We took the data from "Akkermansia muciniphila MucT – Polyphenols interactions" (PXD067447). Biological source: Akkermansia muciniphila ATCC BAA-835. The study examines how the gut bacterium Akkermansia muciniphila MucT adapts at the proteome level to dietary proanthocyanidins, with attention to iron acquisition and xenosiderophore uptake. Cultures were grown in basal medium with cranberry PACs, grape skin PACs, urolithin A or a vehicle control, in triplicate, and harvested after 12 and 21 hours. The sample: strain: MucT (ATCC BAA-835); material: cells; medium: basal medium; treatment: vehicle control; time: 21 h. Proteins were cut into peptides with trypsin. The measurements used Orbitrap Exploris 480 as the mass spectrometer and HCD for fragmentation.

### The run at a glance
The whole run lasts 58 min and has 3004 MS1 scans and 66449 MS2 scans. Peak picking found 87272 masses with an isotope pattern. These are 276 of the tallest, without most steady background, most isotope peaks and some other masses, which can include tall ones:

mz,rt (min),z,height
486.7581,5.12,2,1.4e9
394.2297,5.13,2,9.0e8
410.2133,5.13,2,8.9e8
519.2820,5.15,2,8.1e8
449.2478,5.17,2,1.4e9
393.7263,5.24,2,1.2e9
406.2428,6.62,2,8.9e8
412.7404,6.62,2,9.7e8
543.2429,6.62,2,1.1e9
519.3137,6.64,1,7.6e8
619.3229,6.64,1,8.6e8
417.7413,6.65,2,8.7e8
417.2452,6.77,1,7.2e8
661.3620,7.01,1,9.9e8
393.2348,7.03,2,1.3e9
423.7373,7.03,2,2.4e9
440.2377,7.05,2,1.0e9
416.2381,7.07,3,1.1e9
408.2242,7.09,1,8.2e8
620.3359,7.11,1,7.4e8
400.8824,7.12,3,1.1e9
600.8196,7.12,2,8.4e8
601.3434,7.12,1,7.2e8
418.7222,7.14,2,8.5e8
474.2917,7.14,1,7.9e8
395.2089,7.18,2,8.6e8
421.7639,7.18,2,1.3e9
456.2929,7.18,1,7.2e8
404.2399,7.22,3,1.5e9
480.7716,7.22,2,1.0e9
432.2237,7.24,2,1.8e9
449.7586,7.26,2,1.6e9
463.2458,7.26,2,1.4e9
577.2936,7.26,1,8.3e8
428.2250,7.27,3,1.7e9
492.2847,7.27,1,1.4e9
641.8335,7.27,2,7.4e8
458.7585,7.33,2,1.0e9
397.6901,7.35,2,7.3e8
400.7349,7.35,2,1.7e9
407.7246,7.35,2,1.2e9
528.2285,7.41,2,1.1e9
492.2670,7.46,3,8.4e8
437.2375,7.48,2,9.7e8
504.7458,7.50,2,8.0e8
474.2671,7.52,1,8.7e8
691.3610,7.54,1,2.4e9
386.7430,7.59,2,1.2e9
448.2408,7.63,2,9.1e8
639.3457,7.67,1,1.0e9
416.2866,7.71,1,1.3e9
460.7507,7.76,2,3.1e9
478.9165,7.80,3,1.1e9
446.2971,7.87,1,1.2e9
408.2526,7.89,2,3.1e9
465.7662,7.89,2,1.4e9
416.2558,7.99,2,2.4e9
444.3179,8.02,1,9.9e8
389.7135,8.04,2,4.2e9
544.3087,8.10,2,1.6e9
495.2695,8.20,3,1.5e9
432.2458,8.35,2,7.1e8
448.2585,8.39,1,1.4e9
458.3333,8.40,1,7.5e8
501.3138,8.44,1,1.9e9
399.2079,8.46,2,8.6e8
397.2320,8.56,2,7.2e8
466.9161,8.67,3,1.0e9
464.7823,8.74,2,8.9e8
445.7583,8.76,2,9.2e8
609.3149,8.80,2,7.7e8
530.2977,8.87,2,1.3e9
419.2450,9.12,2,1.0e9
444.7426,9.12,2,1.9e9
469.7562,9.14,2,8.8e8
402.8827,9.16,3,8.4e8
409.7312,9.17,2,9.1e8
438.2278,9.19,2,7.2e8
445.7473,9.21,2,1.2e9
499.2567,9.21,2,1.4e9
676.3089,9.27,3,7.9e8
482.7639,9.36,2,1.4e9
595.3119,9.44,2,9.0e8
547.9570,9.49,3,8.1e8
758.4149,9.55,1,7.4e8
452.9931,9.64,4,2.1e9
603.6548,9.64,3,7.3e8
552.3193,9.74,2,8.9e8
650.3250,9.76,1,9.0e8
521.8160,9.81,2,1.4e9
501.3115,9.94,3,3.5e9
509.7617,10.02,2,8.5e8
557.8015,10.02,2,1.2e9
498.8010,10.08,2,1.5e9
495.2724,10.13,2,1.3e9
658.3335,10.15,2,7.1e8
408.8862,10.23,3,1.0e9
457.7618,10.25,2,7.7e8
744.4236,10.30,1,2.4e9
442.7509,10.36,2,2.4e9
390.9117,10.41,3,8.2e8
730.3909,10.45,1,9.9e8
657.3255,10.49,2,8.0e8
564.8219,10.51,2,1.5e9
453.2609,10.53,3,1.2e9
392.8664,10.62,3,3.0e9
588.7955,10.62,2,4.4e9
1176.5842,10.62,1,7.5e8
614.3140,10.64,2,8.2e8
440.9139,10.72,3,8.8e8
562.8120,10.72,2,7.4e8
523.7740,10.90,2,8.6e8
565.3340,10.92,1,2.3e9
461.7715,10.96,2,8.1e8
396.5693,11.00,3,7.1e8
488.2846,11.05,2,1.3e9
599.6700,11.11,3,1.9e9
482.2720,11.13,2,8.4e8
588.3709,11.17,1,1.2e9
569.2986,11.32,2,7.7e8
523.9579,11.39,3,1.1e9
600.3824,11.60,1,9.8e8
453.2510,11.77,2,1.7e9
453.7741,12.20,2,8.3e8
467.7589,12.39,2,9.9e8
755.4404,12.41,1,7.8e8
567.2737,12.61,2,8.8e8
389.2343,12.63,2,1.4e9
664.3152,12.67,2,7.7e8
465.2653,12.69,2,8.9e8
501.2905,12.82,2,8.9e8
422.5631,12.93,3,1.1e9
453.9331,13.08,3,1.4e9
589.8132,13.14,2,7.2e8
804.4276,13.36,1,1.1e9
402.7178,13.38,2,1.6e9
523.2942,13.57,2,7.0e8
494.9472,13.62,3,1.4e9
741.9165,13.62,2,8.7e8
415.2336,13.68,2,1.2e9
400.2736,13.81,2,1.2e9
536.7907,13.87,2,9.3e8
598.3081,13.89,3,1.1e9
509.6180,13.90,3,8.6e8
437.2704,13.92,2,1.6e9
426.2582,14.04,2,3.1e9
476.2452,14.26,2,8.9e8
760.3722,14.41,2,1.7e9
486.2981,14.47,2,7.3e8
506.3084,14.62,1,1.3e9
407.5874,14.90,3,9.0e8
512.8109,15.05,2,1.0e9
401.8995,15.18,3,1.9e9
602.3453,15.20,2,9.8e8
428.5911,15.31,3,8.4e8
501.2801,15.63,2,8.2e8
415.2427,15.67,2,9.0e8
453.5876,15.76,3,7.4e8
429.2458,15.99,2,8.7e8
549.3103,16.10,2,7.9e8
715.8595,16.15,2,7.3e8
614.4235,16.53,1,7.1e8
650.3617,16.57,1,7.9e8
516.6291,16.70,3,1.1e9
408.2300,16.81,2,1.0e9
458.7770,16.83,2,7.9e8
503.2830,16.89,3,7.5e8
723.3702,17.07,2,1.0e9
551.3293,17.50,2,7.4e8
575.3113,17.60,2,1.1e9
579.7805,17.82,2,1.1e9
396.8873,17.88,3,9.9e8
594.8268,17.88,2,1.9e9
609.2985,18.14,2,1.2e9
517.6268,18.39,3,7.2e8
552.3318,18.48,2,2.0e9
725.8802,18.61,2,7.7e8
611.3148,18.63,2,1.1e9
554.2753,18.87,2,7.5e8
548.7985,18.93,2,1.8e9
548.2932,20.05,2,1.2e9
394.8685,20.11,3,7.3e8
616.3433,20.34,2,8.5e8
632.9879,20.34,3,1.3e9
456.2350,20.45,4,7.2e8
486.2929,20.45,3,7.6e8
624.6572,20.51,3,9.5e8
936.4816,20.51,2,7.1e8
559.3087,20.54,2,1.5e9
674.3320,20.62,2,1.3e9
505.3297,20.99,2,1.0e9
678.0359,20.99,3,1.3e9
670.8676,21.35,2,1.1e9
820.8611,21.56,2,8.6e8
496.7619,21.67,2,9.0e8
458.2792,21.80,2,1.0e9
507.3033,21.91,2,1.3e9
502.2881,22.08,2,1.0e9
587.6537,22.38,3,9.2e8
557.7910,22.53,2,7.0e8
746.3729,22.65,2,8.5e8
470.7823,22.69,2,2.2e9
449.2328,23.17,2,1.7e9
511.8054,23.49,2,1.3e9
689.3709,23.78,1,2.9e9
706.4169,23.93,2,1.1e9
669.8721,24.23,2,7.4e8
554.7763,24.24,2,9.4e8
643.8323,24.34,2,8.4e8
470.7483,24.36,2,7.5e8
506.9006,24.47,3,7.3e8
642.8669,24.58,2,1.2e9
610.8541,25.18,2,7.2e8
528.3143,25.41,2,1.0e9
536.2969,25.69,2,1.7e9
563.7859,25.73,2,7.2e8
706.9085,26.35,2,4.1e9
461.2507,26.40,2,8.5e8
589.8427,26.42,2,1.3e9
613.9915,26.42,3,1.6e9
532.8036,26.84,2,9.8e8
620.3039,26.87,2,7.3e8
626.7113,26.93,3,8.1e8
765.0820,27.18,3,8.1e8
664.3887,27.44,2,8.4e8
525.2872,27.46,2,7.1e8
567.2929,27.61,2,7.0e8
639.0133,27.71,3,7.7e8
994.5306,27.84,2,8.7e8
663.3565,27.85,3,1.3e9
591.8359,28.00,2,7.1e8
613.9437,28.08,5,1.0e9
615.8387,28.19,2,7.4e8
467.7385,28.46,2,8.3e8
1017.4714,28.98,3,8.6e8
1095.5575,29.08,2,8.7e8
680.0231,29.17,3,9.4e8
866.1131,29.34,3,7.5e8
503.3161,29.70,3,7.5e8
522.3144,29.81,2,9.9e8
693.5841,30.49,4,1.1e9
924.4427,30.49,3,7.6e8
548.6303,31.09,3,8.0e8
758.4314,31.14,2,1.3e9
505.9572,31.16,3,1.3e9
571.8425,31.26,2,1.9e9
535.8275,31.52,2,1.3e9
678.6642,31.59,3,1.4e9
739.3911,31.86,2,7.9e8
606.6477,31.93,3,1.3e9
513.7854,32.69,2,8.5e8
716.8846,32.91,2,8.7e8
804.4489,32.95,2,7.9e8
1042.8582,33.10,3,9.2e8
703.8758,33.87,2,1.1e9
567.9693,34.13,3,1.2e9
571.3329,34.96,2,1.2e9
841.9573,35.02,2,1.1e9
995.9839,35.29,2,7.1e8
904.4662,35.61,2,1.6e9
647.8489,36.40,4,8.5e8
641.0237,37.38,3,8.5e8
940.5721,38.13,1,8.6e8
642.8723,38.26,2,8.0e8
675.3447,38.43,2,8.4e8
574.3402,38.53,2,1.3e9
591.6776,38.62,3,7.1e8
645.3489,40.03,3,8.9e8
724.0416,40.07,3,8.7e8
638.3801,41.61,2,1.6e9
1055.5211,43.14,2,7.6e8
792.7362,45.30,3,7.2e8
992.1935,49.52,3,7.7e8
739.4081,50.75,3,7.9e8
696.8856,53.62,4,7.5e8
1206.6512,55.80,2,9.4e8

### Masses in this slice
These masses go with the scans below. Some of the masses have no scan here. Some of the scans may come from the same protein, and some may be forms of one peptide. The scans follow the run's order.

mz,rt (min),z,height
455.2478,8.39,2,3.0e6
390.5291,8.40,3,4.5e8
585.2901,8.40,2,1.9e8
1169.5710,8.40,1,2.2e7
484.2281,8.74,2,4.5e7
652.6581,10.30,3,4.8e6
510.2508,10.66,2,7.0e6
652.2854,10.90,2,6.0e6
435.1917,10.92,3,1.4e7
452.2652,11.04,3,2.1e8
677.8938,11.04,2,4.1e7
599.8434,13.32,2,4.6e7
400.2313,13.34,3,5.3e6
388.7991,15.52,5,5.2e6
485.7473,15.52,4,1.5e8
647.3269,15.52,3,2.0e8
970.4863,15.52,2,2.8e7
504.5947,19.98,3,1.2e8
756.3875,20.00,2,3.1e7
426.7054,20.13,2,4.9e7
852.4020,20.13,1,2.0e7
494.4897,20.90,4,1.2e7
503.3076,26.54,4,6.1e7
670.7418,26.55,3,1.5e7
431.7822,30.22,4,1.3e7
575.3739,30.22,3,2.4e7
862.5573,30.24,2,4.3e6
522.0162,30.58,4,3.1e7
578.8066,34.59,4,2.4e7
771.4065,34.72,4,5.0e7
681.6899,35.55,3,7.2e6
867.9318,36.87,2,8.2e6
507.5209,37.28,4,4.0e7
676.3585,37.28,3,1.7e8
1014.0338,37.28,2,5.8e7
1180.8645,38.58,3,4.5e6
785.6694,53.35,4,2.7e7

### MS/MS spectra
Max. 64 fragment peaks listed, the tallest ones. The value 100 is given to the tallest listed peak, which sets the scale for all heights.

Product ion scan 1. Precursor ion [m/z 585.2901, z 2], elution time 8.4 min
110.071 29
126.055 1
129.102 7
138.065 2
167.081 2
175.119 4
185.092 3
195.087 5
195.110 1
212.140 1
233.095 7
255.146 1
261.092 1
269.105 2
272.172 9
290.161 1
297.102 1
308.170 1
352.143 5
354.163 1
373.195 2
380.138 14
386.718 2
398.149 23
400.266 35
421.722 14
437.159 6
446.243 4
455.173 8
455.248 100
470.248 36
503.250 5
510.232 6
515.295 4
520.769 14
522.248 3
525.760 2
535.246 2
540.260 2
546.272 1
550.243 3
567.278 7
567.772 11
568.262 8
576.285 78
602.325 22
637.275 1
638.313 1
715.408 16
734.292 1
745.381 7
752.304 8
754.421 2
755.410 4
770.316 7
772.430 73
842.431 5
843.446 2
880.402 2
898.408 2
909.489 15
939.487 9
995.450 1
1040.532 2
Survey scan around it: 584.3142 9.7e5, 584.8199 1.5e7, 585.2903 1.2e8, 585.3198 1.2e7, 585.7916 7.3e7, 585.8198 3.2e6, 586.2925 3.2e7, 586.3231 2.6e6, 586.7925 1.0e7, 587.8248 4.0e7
Best candidate: EMHGLSDKPR 99%
Assignments:
Imm-H	110.071
y1	175.119
HG internal	195.087
a2	233.095
y2-NH3	255.146
b2	261.092
MH internal	269.105
y2	272.172
HGL internal	308.170
b3-H2O	380.138
y7 2+	386.718
b3	398.149
y3	400.266
b4-H2O	437.159
y8-H2O 2+	446.243
b4	455.173
y8 2+	455.248
y4	515.295
y9 2+	520.769
b5-H2O	550.243
p-H2O 2+	576.285
y5	602.325
b6-H2O	637.275
y6	715.408
b7-H2O	752.304
y7-H2O	754.421
y7-NH3	755.410
b7	770.316
y7	772.430
b8-H2O	880.402
b8	898.408
y8	909.489
y9	1040.532
Probably mixed in: KTPPPISSGER/2 at m/z 584.82, with y5 535.246, y7 745.381, y8 842.431, y9 939.487

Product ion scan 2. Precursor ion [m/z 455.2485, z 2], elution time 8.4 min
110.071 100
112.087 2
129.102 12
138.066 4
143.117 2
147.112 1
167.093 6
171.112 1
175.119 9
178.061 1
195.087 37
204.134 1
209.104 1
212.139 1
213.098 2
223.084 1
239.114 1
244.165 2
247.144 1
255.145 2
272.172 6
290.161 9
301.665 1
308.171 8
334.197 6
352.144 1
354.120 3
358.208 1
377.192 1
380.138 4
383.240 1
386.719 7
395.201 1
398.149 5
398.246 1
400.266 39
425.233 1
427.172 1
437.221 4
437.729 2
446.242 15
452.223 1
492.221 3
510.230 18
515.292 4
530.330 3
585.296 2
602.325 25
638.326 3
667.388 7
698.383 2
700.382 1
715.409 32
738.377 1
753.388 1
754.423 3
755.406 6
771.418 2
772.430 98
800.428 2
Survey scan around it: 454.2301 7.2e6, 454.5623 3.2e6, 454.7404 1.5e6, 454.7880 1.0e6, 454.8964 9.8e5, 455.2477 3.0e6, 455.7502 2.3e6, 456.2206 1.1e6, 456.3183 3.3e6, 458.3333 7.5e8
Compared with scan 1, this peptide measures about 260.08 Da lighter. The two peak together, so the shorter may have broken off the longer in the ion source. Recurring here: scan 1's y1, y2, y3, y4, y5, y6, y7 and y7 2+. Shifted by that mass: scan 1's b4 to 195.087 (b2 here), b7 to 510.230 (b5 here), b8 to 638.326 (b6 here).
Best candidate: HGLSDKPR 99%
Assignments:
Imm-H	110.071
Imm-R-NH3	112.087
GL-CO internal	143.117
a2	167.093
GL internal	171.112
y1	175.119
b2	195.087
y2-NH3	255.145
y2	272.172
b3-H2O	290.161
y5 2+	301.665
b3	308.171
y6 2+	358.208
b4-H2O	377.192
y3-NH3	383.240
y7 2+	386.719
b4	395.201
y3	400.266
p-H2O 2+	446.242
b5-H2O	492.221
b5	510.230
y4	515.292
y5-NH3	585.296
y5	602.325
b6	638.326
y6-NH3	698.383
y6	715.409
y7-H2O	754.423
y7-NH3	755.406
y7	772.430

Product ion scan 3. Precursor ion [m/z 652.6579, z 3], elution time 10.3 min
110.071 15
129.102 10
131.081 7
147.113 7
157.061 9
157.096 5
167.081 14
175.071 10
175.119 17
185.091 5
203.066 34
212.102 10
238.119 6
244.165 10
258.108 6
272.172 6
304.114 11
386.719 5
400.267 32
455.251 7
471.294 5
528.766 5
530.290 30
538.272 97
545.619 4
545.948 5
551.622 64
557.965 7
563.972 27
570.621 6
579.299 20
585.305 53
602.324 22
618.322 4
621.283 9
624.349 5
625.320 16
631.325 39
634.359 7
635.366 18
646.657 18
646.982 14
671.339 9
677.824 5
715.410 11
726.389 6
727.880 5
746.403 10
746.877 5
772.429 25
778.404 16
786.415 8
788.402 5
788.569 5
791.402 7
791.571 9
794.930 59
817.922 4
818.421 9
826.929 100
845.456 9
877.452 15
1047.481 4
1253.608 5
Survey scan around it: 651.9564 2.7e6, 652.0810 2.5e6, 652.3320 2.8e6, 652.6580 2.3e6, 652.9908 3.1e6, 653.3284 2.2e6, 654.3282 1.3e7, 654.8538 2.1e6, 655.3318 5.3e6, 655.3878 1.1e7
Relative to scan 1, this peptide measures about 786.39 Da heavier. Recurring here: scan 1's y1, y2, y3, y5, y6, y7, y7 2+ and y8 2+. Shifted by that mass: scan 1's b2 to 1047.481 (b9 here).
Best candidate: SDTPTIREM[Oxidation]HGLSDKPR 99%
Assignments:
Imm-H	110.071
a2	175.071
y1	175.119
b2	203.066
y2	272.172
b3	304.114
y7 2+	386.719
y3	400.267
y8 2+	455.251
y9 2+	528.766
y14 3+	551.622
y15 3+	585.305
y5	602.324
b11 2+	621.283
p-CH4SO 3+	631.325
p-H2O 3+	646.657
p-NH3 3+	646.982
y11 2+	671.339
b12 2+	677.824
y6	715.410
y12 2+	727.880
y13-CH4SO 2+	746.403
y7	772.429
y13 2+	778.404
y14-CH4SO 2+	794.930
y14-H2O 2+	817.922
y14-NH3 2+	818.421
y14 2+	826.929
y15-CH4SO 2+	845.456
y15 2+	877.452
b9	1047.481

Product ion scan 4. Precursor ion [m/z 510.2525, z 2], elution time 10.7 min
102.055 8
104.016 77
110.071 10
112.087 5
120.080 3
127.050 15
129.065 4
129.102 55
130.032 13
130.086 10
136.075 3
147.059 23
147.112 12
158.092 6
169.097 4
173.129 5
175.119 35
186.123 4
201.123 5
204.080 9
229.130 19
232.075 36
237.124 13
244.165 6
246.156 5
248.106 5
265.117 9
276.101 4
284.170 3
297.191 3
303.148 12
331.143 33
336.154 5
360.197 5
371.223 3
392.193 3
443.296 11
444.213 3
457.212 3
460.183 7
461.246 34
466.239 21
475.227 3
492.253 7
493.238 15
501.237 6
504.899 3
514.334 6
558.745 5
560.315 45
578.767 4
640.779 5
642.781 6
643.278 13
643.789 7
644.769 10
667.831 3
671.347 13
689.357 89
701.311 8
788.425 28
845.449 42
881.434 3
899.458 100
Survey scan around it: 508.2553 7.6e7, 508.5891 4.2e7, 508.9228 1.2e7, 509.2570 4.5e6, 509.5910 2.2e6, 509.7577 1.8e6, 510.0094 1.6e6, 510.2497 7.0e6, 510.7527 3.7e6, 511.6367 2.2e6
Best candidate: C[Propionamide]GVEVTNAR 90%
Assignments:
Imm-E	102.055
Imm-R-NH3	112.087
a1	147.059
y1-NH3	158.092
VT-CO internal	173.129
y1	175.119
VT internal	201.123
a2	204.080
y2-NH3	229.130
b2	232.075
y2	246.156
a3	303.148
b3	331.143
y3	360.197
b4	460.183
y4	461.246
y5	560.315
y6-H2O	671.347
y6	689.357
y7	788.425
y8	845.449

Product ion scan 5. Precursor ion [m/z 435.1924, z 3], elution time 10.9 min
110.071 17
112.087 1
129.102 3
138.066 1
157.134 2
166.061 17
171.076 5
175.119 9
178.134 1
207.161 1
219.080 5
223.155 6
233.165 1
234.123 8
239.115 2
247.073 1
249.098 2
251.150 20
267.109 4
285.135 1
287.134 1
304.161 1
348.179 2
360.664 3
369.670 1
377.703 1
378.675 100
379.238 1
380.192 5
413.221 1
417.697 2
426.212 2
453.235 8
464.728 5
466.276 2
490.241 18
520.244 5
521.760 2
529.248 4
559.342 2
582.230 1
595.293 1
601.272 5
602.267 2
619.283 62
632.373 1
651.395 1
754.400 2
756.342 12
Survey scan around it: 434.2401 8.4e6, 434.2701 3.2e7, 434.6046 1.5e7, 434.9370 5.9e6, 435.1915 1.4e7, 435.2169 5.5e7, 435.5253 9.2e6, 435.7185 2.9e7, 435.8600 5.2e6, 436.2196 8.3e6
Best candidate: DMECACGKYKR 90%
Assignments:
Imm-R-NH3	112.087
y1	175.119
a2	219.080
b2	247.073
y6 2+	377.703
y7 2+	413.221
y8 2+	464.728
y3	466.276
y9-H2O 2+	520.244
y9 2+	529.248
y5	651.395
y6	754.400

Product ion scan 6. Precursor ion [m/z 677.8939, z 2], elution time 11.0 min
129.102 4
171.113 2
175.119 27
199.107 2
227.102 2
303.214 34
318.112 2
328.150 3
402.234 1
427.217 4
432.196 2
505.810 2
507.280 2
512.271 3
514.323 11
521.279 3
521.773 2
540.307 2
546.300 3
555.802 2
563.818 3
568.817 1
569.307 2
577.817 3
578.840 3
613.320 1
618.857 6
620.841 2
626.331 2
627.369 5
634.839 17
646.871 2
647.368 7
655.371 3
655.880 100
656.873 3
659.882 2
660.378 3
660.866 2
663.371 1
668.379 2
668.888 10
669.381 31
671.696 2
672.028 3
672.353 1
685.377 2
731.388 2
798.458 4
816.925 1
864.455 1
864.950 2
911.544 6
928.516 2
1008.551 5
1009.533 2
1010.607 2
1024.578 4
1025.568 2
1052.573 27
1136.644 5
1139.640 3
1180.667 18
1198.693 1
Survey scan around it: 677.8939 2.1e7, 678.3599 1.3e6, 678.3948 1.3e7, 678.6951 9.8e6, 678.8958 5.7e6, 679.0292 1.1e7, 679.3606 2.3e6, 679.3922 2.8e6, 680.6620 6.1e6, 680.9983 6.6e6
Best candidate: TPEVIIRNEKR 99%
Assignments:
a2	171.113
y1	175.119
b2	199.107
PE internal	227.102
y2	303.214
b3	328.150
b4	427.217
y8-NH3 2+	505.810
y8 2+	514.323
b5	540.307
y4	546.300
y9 2+	578.840
y10-NH3 2+	618.857
y10 2+	627.369
p-H2O 2+	668.888
p-NH3 2+	669.381
y5-NH3	685.377
y6-NH3	798.458
y7-NH3	911.544
y8-NH3	1010.607
a9	1024.578
b9	1052.573
b10	1180.667

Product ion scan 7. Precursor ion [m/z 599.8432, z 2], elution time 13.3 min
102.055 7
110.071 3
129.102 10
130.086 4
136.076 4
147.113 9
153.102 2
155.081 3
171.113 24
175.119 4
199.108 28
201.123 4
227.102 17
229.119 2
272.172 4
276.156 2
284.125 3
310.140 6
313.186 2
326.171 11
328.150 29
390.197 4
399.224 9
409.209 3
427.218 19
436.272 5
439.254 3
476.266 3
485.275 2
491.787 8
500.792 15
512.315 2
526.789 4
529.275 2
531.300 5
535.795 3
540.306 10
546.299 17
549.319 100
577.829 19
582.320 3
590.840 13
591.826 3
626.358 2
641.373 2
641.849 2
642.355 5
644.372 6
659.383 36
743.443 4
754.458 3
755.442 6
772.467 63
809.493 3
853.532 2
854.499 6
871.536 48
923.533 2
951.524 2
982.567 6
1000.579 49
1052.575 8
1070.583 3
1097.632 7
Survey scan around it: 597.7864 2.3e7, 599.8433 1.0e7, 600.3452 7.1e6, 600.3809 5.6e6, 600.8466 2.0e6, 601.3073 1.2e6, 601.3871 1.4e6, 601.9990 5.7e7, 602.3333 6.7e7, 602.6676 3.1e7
Relative to scan 6, this peptide measures about 156.10 Da lighter. The peaks in common include that scan's b2, b3, b4, b5 and b9. Moved by the same mass, divided by the ion's charge: that scan's y2 to 147.113 (y1 here), y4 to 390.197 (y3 here), y8 2+ to 436.272 (y7 2+ here), y9 2+ to 500.792 (y8 2+ here), y10 2+ to 549.319 (y9 2+ here).
Best candidate: TPEVIIRNEK 99%
Assignments:
Imm-E	102.055
y1-H2O	129.102
y1-NH3	130.086
y1	147.113
a2	171.113
b2	199.108
EV-CO internal	201.123
PE internal	227.102
EV internal	229.119
y2	276.156
b3-H2O	310.140
PEV internal	326.171
b3	328.150
y3	390.197
a4	399.224
b4-H2O	409.209
b4	427.218
y7 2+	436.272
PEVI internal	439.254
y8-H2O 2+	491.787
y8 2+	500.792
b9 2+	526.789
y4-NH3	529.275
b5	540.306
y4	546.299
y9 2+	549.319
p-H2O 2+	590.840
y5-H2O	641.373
y5-NH3	642.355
y5	659.383
y6-H2O	754.458
y6-NH3	755.442
y6	772.467
b7	809.493
y7-H2O	853.532
y7	871.536
b8	923.533
y8-H2O	982.567
y8	1000.579
b9	1052.575
y9	1097.632

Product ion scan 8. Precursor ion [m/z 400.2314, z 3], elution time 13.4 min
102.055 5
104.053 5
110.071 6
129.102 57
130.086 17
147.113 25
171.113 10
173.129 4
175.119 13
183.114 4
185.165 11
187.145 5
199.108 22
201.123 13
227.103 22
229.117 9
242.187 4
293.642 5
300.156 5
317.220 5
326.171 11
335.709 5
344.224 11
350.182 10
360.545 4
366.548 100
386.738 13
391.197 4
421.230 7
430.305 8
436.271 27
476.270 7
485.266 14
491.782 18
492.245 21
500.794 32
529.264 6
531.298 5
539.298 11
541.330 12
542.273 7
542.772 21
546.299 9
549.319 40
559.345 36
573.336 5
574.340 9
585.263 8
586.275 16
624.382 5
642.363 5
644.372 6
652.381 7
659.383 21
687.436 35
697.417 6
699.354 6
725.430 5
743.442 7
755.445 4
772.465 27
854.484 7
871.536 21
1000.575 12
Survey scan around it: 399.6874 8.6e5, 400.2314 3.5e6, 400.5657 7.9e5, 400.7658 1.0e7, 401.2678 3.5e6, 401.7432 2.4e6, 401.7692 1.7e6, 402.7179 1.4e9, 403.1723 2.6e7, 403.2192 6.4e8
Same neutral mass as scan 7, at another charge and at about the same time. The peaks in common include scan 7's y4, y5, y6, y7, y7 2+, y8, y8 2+ and y9 2+.
Best candidate: TPEVIIRNEK 99%
Assignments:
Imm-E	102.055
y1-H2O	129.102
y1-NH3	130.086
y1	147.113
a2	171.113
b2	199.108
a3	300.156
PEV internal	326.171
y9 3+	366.548
y6 2+	386.738
y7 2+	436.271
y8-H2O 2+	491.782
y8 2+	500.794
y4	546.299
y9 2+	549.319
y5-NH3	642.363
y5	659.383
y6-NH3	755.445
y6	772.465
y7	871.536
y8	1000.575
Probably mixed in: LKELGLK/2 at m/z 400.77, with b2 242.187, y3 317.220, y4 430.305, y5 559.345, y6 687.436

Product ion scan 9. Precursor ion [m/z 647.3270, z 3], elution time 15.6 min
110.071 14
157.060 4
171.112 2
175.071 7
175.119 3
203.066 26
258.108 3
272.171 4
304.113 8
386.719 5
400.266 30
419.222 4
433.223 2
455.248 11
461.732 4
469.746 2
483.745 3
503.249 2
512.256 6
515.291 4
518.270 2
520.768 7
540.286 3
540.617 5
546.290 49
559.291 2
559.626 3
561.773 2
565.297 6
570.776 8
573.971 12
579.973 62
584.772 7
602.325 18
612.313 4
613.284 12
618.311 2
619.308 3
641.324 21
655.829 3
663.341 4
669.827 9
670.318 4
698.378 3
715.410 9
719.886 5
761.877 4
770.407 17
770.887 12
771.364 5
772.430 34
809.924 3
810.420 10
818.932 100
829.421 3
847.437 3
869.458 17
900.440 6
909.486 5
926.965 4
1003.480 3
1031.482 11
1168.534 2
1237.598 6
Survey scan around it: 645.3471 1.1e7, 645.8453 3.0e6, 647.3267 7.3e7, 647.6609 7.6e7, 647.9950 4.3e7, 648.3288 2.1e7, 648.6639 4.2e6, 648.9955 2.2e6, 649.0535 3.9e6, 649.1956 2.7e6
Compared with scan 3, this peptide measures about 15.99 Da lighter. Recurring here: scan 3's y1, y2, y3, y5, y6, y7, y7 2+ and y8 2+. Shifted by that mass, divided by the ion's charge: scan 3's b9 to 1031.482, b11 2+ to 613.284, b12 2+ to 669.827, y9 2+ to 520.768, y11 2+ to 663.341.
Best candidate: SDTPTIREMHGLSDKPR 99%
Assignments:
Imm-H	110.071
GL internal	171.112
a2	175.071
y1	175.119
b2	203.066
y2	272.171
b3	304.113
y7 2+	386.719
y3	400.266
y8 2+	455.248
y9-NH3 2+	512.256
y4	515.291
y9 2+	520.768
y14 3+	546.290
y15 3+	579.973
b10 2+	584.772
y5	602.325
b11 2+	613.284
y16 3+	618.311
p-H2O 3+	641.324
y11 2+	663.341
b12 2+	669.827
y6-NH3	698.378
y6	715.410
y12 2+	719.886
y13 2+	770.407
y7	772.430
y14-H2O 2+	809.924
y14-NH3 2+	810.420
y14 2+	818.932
y15 2+	869.458
b8	900.440
y8	909.486
y16 2+	926.965
a9	1003.480
b9	1031.482
b10	1168.534

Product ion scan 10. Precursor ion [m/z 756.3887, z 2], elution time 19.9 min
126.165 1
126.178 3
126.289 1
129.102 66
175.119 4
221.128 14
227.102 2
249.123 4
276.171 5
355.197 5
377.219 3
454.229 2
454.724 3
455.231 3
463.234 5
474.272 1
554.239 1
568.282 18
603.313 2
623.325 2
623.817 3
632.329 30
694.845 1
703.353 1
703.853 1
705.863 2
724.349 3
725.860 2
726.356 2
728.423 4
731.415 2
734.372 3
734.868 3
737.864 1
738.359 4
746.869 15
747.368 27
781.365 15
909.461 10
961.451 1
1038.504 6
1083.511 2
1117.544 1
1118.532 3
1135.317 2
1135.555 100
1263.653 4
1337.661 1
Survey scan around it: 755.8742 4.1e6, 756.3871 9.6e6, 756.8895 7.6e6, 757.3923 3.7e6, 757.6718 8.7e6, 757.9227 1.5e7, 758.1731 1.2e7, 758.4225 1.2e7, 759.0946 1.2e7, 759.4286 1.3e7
Best candidate: TFKPEKGGLFCER 99%
Assignments:
y1	175.119
a2	221.128
PE internal	227.102
b2	249.123
FK internal	276.171
KPE internal	355.197
b3	377.219
y8 2+	455.231
b4	474.272
y4	554.239
y10 2+	568.282
b5	603.313
y11-H2O 2+	623.325
y11-NH3 2+	623.817
y11 2+	632.329
y12 2+	705.863
y6	724.349
b6	731.415
y7	781.365
y8	909.461
y9	1038.504
y10-H2O	1117.544
y10-NH3	1118.532
y10	1135.555
y11	1263.653
b12	1337.661

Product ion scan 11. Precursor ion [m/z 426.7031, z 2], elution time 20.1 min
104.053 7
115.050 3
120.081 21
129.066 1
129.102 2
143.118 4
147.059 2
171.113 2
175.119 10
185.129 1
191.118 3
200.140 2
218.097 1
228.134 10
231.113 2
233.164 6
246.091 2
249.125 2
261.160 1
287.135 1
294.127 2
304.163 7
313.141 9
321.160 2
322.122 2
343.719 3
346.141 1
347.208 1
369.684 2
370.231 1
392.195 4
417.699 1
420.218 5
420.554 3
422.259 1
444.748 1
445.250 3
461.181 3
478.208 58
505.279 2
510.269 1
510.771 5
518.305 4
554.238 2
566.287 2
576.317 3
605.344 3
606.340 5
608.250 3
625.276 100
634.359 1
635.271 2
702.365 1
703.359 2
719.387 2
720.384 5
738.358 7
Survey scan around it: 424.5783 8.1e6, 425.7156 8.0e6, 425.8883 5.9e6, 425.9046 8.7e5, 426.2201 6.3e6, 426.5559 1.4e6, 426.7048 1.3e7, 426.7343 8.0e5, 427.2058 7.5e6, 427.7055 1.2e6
Best candidate: GGLFC[Propionamide]ER 90%
Assignments:
b2	115.050
Imm-F	120.081
GL-CO internal	143.118
GL internal	171.113
y1	175.119
a3	200.140
b3	228.134
LF-CO internal	233.164
LF internal	261.160
y2-NH3	287.135
FC[Propionamide]-CO internal	294.127
y2	304.163
y4 2+	313.141
FC[Propionamide] internal	322.122
y5 2+	369.684
p-H2O 2+	417.699
y3-NH3	461.181
y3	478.208
y4-NH3	608.250
y4	625.276
y5	738.358

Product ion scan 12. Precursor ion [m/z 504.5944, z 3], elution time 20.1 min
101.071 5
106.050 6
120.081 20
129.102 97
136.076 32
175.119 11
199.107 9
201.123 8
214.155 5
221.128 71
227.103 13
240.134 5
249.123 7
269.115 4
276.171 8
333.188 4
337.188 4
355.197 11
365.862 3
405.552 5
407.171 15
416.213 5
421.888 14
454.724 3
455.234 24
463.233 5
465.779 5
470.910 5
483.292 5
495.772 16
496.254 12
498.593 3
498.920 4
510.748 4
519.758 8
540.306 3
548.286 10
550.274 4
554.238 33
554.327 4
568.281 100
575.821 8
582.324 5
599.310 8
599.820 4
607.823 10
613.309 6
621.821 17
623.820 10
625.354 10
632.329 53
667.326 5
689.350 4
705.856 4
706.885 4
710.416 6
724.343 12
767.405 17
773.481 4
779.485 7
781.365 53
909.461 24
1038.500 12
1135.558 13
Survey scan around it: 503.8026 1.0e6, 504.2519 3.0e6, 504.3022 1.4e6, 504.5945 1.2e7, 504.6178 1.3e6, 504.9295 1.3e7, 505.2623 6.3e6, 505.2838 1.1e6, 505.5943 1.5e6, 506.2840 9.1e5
Same neutral mass as scan 10, in a different charge state and at about the same time. Recurring here: scan 10's y7, y8, y8 2+, y9, y10, y10 2+, y11 2+ and y12 2+.
Best candidate: TFKPEKGGLFCER 99%
Assignments:
Imm-F	120.081
y1	175.119
PE-CO internal	199.107
a2	221.128
PE internal	227.103
b2	249.123
FK internal	276.171
KPE-H2O internal	337.188
KPE internal	355.197
y3	407.171
y11 3+	421.888
y8 2+	455.234
y12 3+	470.910
KPEK internal	483.292
p-H2O 3+	498.593
p-NH3 3+	498.920
y9-H2O 2+	510.748
y9 2+	519.758
y4	554.238
y10 2+	568.281
PEKGGL internal	582.324
y11-NH3 2+	623.820
y11 2+	632.329
y5	667.326
y12 2+	705.856
y6	724.343
y7	781.365
y8	909.461
y9	1038.500
y10	1135.558

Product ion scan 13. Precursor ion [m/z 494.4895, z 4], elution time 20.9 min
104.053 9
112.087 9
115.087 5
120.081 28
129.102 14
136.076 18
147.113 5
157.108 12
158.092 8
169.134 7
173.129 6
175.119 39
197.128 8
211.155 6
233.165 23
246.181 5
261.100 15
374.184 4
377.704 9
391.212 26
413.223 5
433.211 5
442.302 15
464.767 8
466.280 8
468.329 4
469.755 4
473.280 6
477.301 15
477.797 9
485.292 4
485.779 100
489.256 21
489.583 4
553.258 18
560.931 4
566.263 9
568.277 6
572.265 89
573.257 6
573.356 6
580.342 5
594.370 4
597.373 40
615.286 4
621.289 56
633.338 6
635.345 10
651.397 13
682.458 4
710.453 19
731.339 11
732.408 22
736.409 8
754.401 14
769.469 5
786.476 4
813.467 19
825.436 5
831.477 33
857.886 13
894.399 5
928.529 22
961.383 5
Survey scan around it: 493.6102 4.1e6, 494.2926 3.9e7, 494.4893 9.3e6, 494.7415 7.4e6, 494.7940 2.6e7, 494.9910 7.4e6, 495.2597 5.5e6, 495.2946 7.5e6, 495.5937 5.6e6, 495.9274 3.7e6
Compared with scan 5, the neutral mass is about 671.37 Da heavier. The peaks in common include that scan's y1, y3, y5, y6, y6 2+ and y7 2+.
Best candidate: IFGPTRDMECACGKYKR 99%
Assignments:
Imm-M	104.053
Imm-R-NH3	112.087
Imm-F	120.081
Imm-Y	136.076
y1-H2O	157.108
y1-NH3	158.092
y1	175.119
a2	233.165
y6 2+	377.704
y7 2+	413.223
y3	466.280
y14 3+	553.258
y15 3+	572.265
y4	594.370
y16 3+	621.289
y5	651.397
y6	754.401
y7	825.436
y15 2+	857.886
Probably mixed in: RVVLEICR/2 at m/z 494.29, with y3 391.212, b4 468.329, b5 597.373, y5 633.338, b6 710.453, y6 732.408, b7 813.467, y7 831.477

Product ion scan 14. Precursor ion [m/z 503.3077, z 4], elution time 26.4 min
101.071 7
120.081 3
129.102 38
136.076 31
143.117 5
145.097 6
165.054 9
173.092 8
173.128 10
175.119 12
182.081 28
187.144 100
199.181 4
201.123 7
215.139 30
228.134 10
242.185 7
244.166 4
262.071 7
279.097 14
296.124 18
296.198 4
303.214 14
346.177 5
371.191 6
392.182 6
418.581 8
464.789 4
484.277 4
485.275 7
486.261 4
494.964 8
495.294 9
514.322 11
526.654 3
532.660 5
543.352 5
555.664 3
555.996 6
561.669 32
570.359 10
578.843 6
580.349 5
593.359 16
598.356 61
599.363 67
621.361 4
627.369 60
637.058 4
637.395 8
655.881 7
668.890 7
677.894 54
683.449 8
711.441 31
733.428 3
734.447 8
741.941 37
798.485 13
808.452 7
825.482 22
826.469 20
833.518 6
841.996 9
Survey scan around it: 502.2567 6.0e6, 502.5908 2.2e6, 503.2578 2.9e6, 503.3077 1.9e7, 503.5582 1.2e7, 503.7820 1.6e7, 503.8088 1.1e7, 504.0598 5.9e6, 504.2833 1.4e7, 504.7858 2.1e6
Compared with scan 6, this peptide measures about 655.43 Da heavier. Shared peaks include scan 6's y1, y2, y8 2+, y9 2+ and y10 2+.
Best candidate: TLLSLKTPEVIIRNEKR 99%
Assignments:
LS-CO internal	173.128
y1	175.119
a2	187.144
LS internal	201.123
b2	215.139
LK internal	242.185
y2	303.214
y10 3+	418.581
y7 2+	464.789
y12 3+	494.964
y12 3+ 13C	495.294
y8 2+	514.322
y13 3+	532.660
y14 3+	561.669
y9 2+	578.843
y15 3+	599.363
y10 2+	627.369
y16 3+	637.058
y16 3+ 13C	637.395
y11-H2O 2+	668.890
y11 2+	677.894
y12-NH3 2+	733.428
y12 2+	741.941
y13 2+	798.485
y14 2+	841.996
Probably mixed in: KVAEGILNY/2 at m/z 503.78, with y1 182.081, y2 296.124, b5 485.275, b6 598.356, b7 711.441, b8 825.482

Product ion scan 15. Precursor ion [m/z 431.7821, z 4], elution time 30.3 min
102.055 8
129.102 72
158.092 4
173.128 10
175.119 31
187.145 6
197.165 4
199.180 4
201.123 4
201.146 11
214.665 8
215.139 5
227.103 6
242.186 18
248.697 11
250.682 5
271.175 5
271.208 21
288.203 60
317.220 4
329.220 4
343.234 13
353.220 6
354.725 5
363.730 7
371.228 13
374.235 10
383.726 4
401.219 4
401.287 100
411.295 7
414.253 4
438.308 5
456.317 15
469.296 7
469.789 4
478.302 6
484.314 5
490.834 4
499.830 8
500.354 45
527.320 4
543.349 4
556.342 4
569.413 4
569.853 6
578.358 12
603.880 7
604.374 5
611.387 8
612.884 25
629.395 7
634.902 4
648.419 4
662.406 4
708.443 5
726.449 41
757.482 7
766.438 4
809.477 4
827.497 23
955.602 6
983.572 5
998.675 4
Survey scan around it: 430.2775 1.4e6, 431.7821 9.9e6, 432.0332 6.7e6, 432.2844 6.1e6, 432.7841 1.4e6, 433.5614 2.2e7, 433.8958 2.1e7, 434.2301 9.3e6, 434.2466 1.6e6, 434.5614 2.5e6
Best candidate: LKTLLSLKTPEVIIR 98%
Assignments:
Imm-E	102.055
y1-NH3	158.092
LS-CO internal	173.128
y1	175.119
TL-CO internal	187.145
LS internal	201.123
y3 2+	201.146
TL internal	215.139
PE internal	227.103
b2	242.186
y4 2+	250.682
y2-NH3	271.175
y2	288.203
SLK internal	329.220
b3	343.234
y6-H2O 2+	354.725
y6 2+	363.730
y3	401.287
y7 2+	414.253
b4-H2O	438.308
b4	456.317
y8-H2O 2+	469.296
y8-NH3 2+	469.789
y8 2+	478.302
b9-H2O 2+	490.834
b9 2+	499.830
y4	500.354
y10-NH3 2+	569.853
y10 2+	578.358
b11-H2O 2+	603.880
b11-NH3 2+	604.374
y5-H2O	611.387
b11 2+	612.884
y5	629.395
y11 2+	634.902
b12 2+	662.406
y6-H2O	708.443
y6	726.449
y7-H2O	809.477
y7	827.497
y8	955.602
b9	998.675

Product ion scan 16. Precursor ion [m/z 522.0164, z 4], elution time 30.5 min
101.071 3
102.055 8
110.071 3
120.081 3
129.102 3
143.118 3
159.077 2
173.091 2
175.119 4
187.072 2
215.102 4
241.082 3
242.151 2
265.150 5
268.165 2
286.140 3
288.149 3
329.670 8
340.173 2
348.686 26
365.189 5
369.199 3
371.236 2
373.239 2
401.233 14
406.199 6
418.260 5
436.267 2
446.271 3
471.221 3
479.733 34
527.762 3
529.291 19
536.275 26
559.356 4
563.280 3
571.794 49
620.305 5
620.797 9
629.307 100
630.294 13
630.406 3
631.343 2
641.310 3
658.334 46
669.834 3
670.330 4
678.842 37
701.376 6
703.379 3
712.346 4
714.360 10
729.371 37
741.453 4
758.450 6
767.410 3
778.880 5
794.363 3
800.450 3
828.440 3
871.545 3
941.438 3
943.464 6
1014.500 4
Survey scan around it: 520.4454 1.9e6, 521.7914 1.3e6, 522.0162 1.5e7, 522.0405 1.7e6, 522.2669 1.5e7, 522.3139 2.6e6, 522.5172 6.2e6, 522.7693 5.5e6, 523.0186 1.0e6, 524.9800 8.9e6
Best candidate: RMLQEAVDALFDNGRHGR 99%
Assignments:
Imm-Q	101.071
Imm-E	102.055
Imm-H	110.071
Imm-F	120.081
DA-CO internal	159.077
y1	175.119
DA internal	187.072
VD internal	215.102
LQ internal	242.151
b4 2+	265.150
AVD internal	286.140
b2	288.149
b5 2+	329.670
y6-NH3 2+	340.173
y6 2+	348.686
b6 2+	365.189
y3	369.199
a3	373.239
b3	401.233
y7 2+	406.199
y8-NH3 2+	471.221
y8 2+	479.733
y9-NH3 2+	527.762
b4	529.291
y9 2+	536.275
y10-NH3 2+	563.280
y10 2+	571.794
y11-H2O 2+	620.305
y11-NH3 2+	620.797
y11 2+	629.307
b5-NH3	641.310
b5	658.334
y12-H2O 2+	669.834
y12-NH3 2+	670.330
y12 2+	678.842
a6	701.376
b6-NH3	712.346
y13 2+	714.360
b6	729.371
y14 2+	778.880
y7-NH3	794.363
b7	828.440
y8-NH3	941.438
b8	943.464
b9	1014.500

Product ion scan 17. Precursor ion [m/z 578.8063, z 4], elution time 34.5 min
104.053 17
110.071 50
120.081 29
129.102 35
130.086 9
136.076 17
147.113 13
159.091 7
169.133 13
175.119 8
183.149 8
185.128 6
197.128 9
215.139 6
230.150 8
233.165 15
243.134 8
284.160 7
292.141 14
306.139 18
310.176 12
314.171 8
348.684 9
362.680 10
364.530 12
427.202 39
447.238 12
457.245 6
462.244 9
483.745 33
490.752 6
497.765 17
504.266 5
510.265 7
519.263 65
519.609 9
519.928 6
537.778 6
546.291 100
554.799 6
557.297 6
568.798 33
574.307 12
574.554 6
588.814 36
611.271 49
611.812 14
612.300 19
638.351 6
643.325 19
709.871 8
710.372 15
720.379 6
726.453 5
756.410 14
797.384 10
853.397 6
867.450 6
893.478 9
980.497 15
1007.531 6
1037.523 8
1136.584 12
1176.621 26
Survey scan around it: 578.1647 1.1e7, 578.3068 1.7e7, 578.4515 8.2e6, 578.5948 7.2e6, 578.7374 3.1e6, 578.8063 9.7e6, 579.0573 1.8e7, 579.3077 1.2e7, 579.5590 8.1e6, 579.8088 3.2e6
Best candidate: ERMGHIELAVPVSHIWFYK 99%
Assignments:
Imm-M	104.053
Imm-H	110.071
Imm-F	120.081
y1-H2O	129.102
y1-NH3	130.086
Imm-Y	136.076
y1	147.113
Imm-W	159.091
VP-CO internal	169.133
LA internal	185.128
VP internal	197.128
IE-CO internal	215.139
IE internal	243.134
PVS internal	284.160
b5 2+	306.139
y2	310.176
ELA internal	314.171
b6 2+	362.680
b7 2+	427.202
y6 2+	447.238
y3	457.245
b8 2+	483.745
y7 2+	490.752
b9 2+	519.263
b14 3+	519.609
b15 3+	557.297
b10 2+	568.798
p-H2O 4+	574.307
p-NH3 4+	574.554
y9 2+	588.814
b5	611.271
y10 2+	638.351
y4	643.325
b13 2+	710.372
PVSHIW internal	720.379
y5	756.410
b7	853.397
y7	980.497
b9	1037.523
b10	1136.584
y9	1176.621

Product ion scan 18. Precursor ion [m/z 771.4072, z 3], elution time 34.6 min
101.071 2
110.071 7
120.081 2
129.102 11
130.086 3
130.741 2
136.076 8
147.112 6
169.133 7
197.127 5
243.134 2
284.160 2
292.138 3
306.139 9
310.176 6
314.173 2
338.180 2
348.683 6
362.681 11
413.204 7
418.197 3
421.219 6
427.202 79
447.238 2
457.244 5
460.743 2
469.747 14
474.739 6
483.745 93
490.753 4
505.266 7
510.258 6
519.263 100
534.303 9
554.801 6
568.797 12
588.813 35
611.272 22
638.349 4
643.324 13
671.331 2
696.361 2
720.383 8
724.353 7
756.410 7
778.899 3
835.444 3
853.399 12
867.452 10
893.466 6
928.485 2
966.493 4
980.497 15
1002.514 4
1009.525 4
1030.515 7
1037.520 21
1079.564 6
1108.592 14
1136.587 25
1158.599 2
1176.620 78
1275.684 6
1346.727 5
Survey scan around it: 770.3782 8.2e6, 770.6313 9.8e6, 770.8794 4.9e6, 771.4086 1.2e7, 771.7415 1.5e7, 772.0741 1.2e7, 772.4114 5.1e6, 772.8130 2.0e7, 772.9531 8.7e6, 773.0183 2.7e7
The same neutral mass as scan 17, in a different charge state and at about the same time. Shared peaks include scan 17's y4, y5, y6 2+, y7, y7 2+, y9, y9 2+ and y10 2+.
Best candidate: ERMGHIELAVPVSHIWFYK 98%
Assignments:
Imm-H	110.071
Imm-F	120.081
y1-H2O	129.102
y1-NH3	130.086
Imm-Y	136.076
y1	147.112
VP-CO internal	169.133
VP internal	197.127
IE internal	243.134
PVS internal	284.160
b5 2+	306.139
y2	310.176
ELA internal	314.173
SHI internal	338.180
b6 2+	362.681
b7-H2O 2+	418.197
PVSH internal	421.219
b7 2+	427.202
y6 2+	447.238
y3	457.244
b8-H2O 2+	474.739
b8 2+	483.745
y7 2+	490.753
b9-H2O 2+	510.258
b9 2+	519.263
PVSHI internal	534.303
b10 2+	568.797
y9 2+	588.813
b5	611.272
y10 2+	638.349
y4	643.324
a6	696.361
PVSHIW internal	720.383
b6	724.353
y5	756.410
b14 2+	778.899
b15 2+	835.444
b7	853.399
y6	893.466
b16 2+	928.485
y7	980.497
a9	1009.525
b9	1037.520
y8	1079.564
a10	1108.592
b10	1136.587
y9-H2O	1158.599
y9	1176.620
y10	1275.684
y11	1346.727

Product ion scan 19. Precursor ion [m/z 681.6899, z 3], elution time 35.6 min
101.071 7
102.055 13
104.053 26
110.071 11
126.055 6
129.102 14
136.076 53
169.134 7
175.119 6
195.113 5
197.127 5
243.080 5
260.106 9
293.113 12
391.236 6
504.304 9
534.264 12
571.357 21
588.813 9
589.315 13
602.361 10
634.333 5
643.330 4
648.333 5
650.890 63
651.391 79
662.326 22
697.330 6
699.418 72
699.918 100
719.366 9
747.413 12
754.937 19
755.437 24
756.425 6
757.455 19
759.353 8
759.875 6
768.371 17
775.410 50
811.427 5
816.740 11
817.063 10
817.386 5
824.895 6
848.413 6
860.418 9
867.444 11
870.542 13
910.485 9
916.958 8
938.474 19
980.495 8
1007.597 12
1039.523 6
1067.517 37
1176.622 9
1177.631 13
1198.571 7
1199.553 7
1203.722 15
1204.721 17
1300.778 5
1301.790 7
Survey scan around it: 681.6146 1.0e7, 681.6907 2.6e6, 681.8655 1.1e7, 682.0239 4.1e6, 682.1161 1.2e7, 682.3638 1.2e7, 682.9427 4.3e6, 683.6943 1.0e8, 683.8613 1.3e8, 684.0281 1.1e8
Against scan 17, the neutral mass is about 269.15 Da lighter. Shared peaks include scan 17's y4, y7, y9 and y9 2+. Moved by the same mass: that scan's b9 to 768.371 (b7 here), b10 to 867.444 (b8 here).
Best candidate: M[Oxidation]GHIELAVPVSHIWFYK 90%
Assignments:
Imm-E	102.055
Imm-M	104.053
Imm-H	110.071
y1-H2O	129.102
Imm-Y	136.076
y9 2+	588.813
y4	643.330
b6	697.330
b7	768.371
b8	867.444
y7	980.495
y9	1176.622
Probably mixed in: YRVDGALYEMQPPPVHLSVPVISR/4 at m/z 681.62, with y1 175.119, b4 534.264, y5 571.357, b6 662.326, y7 757.455, b7 775.410, y8 870.542, b8 938.474, y9 1007.597, b9 1067.517, y11 1203.722, y12 1300.778

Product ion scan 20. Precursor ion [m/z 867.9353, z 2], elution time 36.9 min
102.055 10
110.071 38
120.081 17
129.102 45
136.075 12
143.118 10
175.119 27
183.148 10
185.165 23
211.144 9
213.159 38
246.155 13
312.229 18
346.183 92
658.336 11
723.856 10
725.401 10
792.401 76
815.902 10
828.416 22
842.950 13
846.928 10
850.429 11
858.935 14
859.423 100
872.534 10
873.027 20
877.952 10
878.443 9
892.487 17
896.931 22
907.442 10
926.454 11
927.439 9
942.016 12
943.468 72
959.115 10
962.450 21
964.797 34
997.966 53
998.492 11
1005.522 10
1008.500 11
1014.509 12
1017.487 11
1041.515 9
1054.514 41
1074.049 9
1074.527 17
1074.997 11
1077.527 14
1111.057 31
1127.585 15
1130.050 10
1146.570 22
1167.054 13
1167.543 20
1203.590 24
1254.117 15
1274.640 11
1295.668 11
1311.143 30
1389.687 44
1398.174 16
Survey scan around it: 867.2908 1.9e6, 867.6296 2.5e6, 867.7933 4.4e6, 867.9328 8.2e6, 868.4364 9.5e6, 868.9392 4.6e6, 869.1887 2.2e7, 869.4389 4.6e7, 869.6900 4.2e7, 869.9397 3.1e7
Against scan 16, the neutral mass is about 350.18 Da lighter. Recurring here: that scan's b5, b8, b9 and y1.
Best candidate: RMLQEAVDALFDNGR 99%
Assignments:
Imm-E	102.055
Imm-F	120.081
y1	175.119
y3	346.183
b5	658.336
y7	792.401
p-H2O 2+	858.935
p-NH3 2+	859.423
b8-NH3	926.454
b8	943.468
b9	1014.509
y10	1077.527
b10	1127.585
b11	1274.640
b12	1389.687

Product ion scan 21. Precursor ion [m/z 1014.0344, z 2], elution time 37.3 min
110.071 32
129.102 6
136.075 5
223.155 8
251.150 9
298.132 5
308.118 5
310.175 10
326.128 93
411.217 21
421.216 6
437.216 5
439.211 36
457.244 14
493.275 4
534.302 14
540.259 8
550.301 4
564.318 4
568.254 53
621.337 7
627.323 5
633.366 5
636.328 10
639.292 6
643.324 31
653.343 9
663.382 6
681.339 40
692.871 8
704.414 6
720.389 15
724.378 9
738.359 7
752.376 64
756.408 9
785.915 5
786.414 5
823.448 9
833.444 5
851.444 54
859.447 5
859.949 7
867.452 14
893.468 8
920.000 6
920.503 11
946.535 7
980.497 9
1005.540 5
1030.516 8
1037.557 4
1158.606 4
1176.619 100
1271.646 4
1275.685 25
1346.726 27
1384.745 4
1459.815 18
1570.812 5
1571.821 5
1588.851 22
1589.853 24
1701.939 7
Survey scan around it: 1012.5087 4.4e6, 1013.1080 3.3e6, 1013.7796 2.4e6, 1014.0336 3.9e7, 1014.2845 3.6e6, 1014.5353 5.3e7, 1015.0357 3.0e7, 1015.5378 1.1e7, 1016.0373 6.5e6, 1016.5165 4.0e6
Relative to scan 19, the neutral mass is about 15.99 Da lighter. Recurring here: that scan's y4, y7 and y9. Shifted by that mass: that scan's b6 to 681.339, b7 to 752.376, b8 to 851.444.
Best candidate: MGHIELAVPVSHIWFYK 99%
Assignments:
Imm-H	110.071
y1-H2O	129.102
Imm-Y	136.075
HI-CO internal	223.155
HI internal	251.150
a3	298.132
b3-H2O	308.118
y2	310.175
b3	326.128
a4	411.217
PVSH internal	421.216
GHIE internal	437.216
b4	439.211
y3	457.244
HIEL internal	493.275
PVSHI internal	534.302
a5	540.259
b5	568.254
b12-H2O 2+	627.323
b12 2+	636.328
y4	643.324
a6	653.343
b6	681.339
b13 2+	692.871
a7	724.378
b7	752.376
y5	756.408
b14 2+	785.915
y13-NH3 2+	786.414
a8	823.448
b8	851.444
b15 2+	859.447
b15 2+ 13C	859.949
y6	893.468
y15 2+	920.000
y15 2+ 13C	920.503
y7	980.497
y9-H2O	1158.606
y9	1176.619
b12	1271.646
y10	1275.685
y11	1346.726
b13	1384.745
y12	1459.815
b14	1570.812
y13-NH3	1571.821
y13	1588.851
y13 13C	1589.853
y14	1701.939

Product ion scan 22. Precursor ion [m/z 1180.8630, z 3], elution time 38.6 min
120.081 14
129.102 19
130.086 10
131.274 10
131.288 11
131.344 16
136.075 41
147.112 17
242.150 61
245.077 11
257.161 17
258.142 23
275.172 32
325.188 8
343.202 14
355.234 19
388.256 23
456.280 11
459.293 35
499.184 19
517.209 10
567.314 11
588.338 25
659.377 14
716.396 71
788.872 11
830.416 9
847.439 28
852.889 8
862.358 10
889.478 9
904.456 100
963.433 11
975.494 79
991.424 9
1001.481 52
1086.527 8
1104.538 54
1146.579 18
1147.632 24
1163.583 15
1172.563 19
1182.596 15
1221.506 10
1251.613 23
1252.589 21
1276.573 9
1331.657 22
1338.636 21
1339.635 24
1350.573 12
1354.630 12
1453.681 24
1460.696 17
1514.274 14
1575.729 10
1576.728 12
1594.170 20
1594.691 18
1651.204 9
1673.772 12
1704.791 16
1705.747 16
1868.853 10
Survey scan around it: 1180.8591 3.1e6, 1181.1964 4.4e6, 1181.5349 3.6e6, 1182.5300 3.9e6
Best candidate: GAILTEEEFRNAEDEYGYDSFEAGMGAEAIQK 99%
Assignments:
Imm-F	120.081
y1-H2O	129.102
y1-NH3	130.086
Imm-Y	136.075
y1	147.112
b3	242.150
ED internal	245.077
y2-H2O	257.161
y2-NH3	258.142
y2	275.172
b4	355.234
y3	388.256
b5	456.280
y4	459.293
YGYD internal	499.184
b6-H2O	567.314
y5	588.338
y6	659.377
y7	716.396
y8-NH3	830.416
y8	847.439
b15 2+	852.889
y9	904.456
y10	975.494
y11-H2O	1086.527
y11	1104.538
b10	1146.579
y12	1251.613
b12	1331.657
y13	1338.636
y13 13C	1339.635
y14	1453.681
b13	1460.696
b14	1575.729
b14 13C	1576.728
b15	1704.791

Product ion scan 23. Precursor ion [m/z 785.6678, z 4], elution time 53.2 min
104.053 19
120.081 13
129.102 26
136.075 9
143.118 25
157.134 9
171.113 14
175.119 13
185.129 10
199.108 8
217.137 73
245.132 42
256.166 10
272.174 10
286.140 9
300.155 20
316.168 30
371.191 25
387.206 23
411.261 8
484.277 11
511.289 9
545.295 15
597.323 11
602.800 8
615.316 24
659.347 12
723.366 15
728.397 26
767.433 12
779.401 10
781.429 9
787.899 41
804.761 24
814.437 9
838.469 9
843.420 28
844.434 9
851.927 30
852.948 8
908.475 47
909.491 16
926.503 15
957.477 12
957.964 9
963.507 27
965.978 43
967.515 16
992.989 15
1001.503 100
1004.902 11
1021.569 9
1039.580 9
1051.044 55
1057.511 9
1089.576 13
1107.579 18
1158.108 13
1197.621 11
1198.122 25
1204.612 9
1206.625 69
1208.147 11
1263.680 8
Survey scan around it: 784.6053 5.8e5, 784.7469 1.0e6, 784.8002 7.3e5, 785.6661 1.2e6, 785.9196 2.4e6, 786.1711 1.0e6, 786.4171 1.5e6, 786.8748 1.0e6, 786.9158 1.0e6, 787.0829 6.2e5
Best candidate: MLAAIDLPTLVADLQEQLDNTNSKQNKR 99%
Assignments:
Imm-M	104.053
VA-CO internal	143.118
LA-CO internal	157.134
VA internal	171.113
y1	175.119
LA internal	185.129
PT internal	199.108
a2	217.137
b2	245.132
LAA internal	256.166
VAD internal	286.140
AID internal	300.155
b3	316.168
LQE internal	371.191
b4	387.206
PTLV internal	411.261
y9 2+	545.295
PTLVAD internal	597.323
y10 2+	602.800
b6	615.316
y11 2+	659.347
y12 2+	723.366
b7	728.397
y13 2+	787.899
y21 3+	804.761
y14-NH3 2+	843.420
y14 2+	851.927
y15 2+	908.475
b9	926.503
y16-NH3 2+	957.477
y16 2+	965.978
y17-NH3 2+	992.989
y17 2+	1001.503
b10-H2O	1021.569
b10	1039.580
y18 2+	1051.044
y9	1089.576
y19 2+	1107.579
y20 2+	1158.108
y21-H2O 2+	1197.621
y21-NH3 2+	1198.122
y10	1204.612
y21 2+	1206.625

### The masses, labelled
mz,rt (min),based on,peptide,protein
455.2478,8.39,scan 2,HGLSDKPR,rpoC
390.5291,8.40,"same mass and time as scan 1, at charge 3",EMHGLSDKPR,rpoC
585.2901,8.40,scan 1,EMHGLSDKPR,rpoC
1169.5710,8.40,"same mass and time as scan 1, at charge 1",EMHGLSDKPR,rpoC
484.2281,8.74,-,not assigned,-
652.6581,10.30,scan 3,SDTPTIREM[Oxidation]HGLSDKPR,rpoC
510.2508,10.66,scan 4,C[Propionamide]GVEVTNAR,rpoC
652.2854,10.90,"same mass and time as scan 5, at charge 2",DMECACGKYKR,rpoC
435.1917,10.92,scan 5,DMECACGKYKR,rpoC
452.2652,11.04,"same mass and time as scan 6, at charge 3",TPEVIIRNEKR,rpoC
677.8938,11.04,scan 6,TPEVIIRNEKR,rpoC
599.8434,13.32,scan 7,TPEVIIRNEK,rpoC
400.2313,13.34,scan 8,TPEVIIRNEK,rpoC
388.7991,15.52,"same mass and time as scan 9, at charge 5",SDTPTIREMHGLSDKPR,rpoC
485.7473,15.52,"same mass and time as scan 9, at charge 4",SDTPTIREMHGLSDKPR,rpoC
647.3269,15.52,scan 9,SDTPTIREMHGLSDKPR,rpoC
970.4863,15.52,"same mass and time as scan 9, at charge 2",SDTPTIREMHGLSDKPR,rpoC
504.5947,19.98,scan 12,TFKPEKGGLFCER,rpoC
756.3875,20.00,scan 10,TFKPEKGGLFCER,rpoC
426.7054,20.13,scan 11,GGLFC[Propionamide]ER,rpoC
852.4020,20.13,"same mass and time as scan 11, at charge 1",GGLFC[Propionamide]ER,rpoC
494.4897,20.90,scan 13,IFGPTRDMECACGKYKR,rpoC
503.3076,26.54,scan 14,TLLSLKTPEVIIRNEKR,rpoC
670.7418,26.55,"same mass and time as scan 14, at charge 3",TLLSLKTPEVIIRNEKR,rpoC
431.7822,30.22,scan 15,LKTLLSLKTPEVIIR,rpoC
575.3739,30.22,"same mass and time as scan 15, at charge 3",LKTLLSLKTPEVIIR,rpoC
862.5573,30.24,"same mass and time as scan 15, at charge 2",LKTLLSLKTPEVIIR,rpoC
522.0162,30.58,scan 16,RMLQEAVDALFDNGRHGR,rpoC
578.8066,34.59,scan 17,ERMGHIELAVPVSHIWFYK,rpoC
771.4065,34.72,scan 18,ERMGHIELAVPVSHIWFYK,rpoC
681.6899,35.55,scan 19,M[Oxidation]GHIELAVPVSHIWFYK,rpoC
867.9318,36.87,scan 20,RMLQEAVDALFDNGR,rpoC
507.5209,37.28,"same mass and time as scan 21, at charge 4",MGHIELAVPVSHIWFYK,rpoC
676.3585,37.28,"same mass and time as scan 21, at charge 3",MGHIELAVPVSHIWFYK,rpoC
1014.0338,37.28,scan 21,MGHIELAVPVSHIWFYK,rpoC
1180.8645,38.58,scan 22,GAILTEEEFRNAEDEYGYDSFEAGMGAEAIQK,rpoC
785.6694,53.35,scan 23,MLAAIDLPTLVADLQEQLDNTNSKQNKR,rpoC

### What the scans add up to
- Scans 1, 2, 3, 4, 5, 6, 7, 8, 9, 10, 11, 12, 13, 14, 15, 16, 17, 18, 19, 20, 21, 22 and 23: 18 peptides of DNA-directed RNA polymerase subunit beta' (rpoC, B2UQY1). These scans cover residues 2-18, 51-80, 91-99, 103-121, 160-219 and 283-318 of its 1398 residues.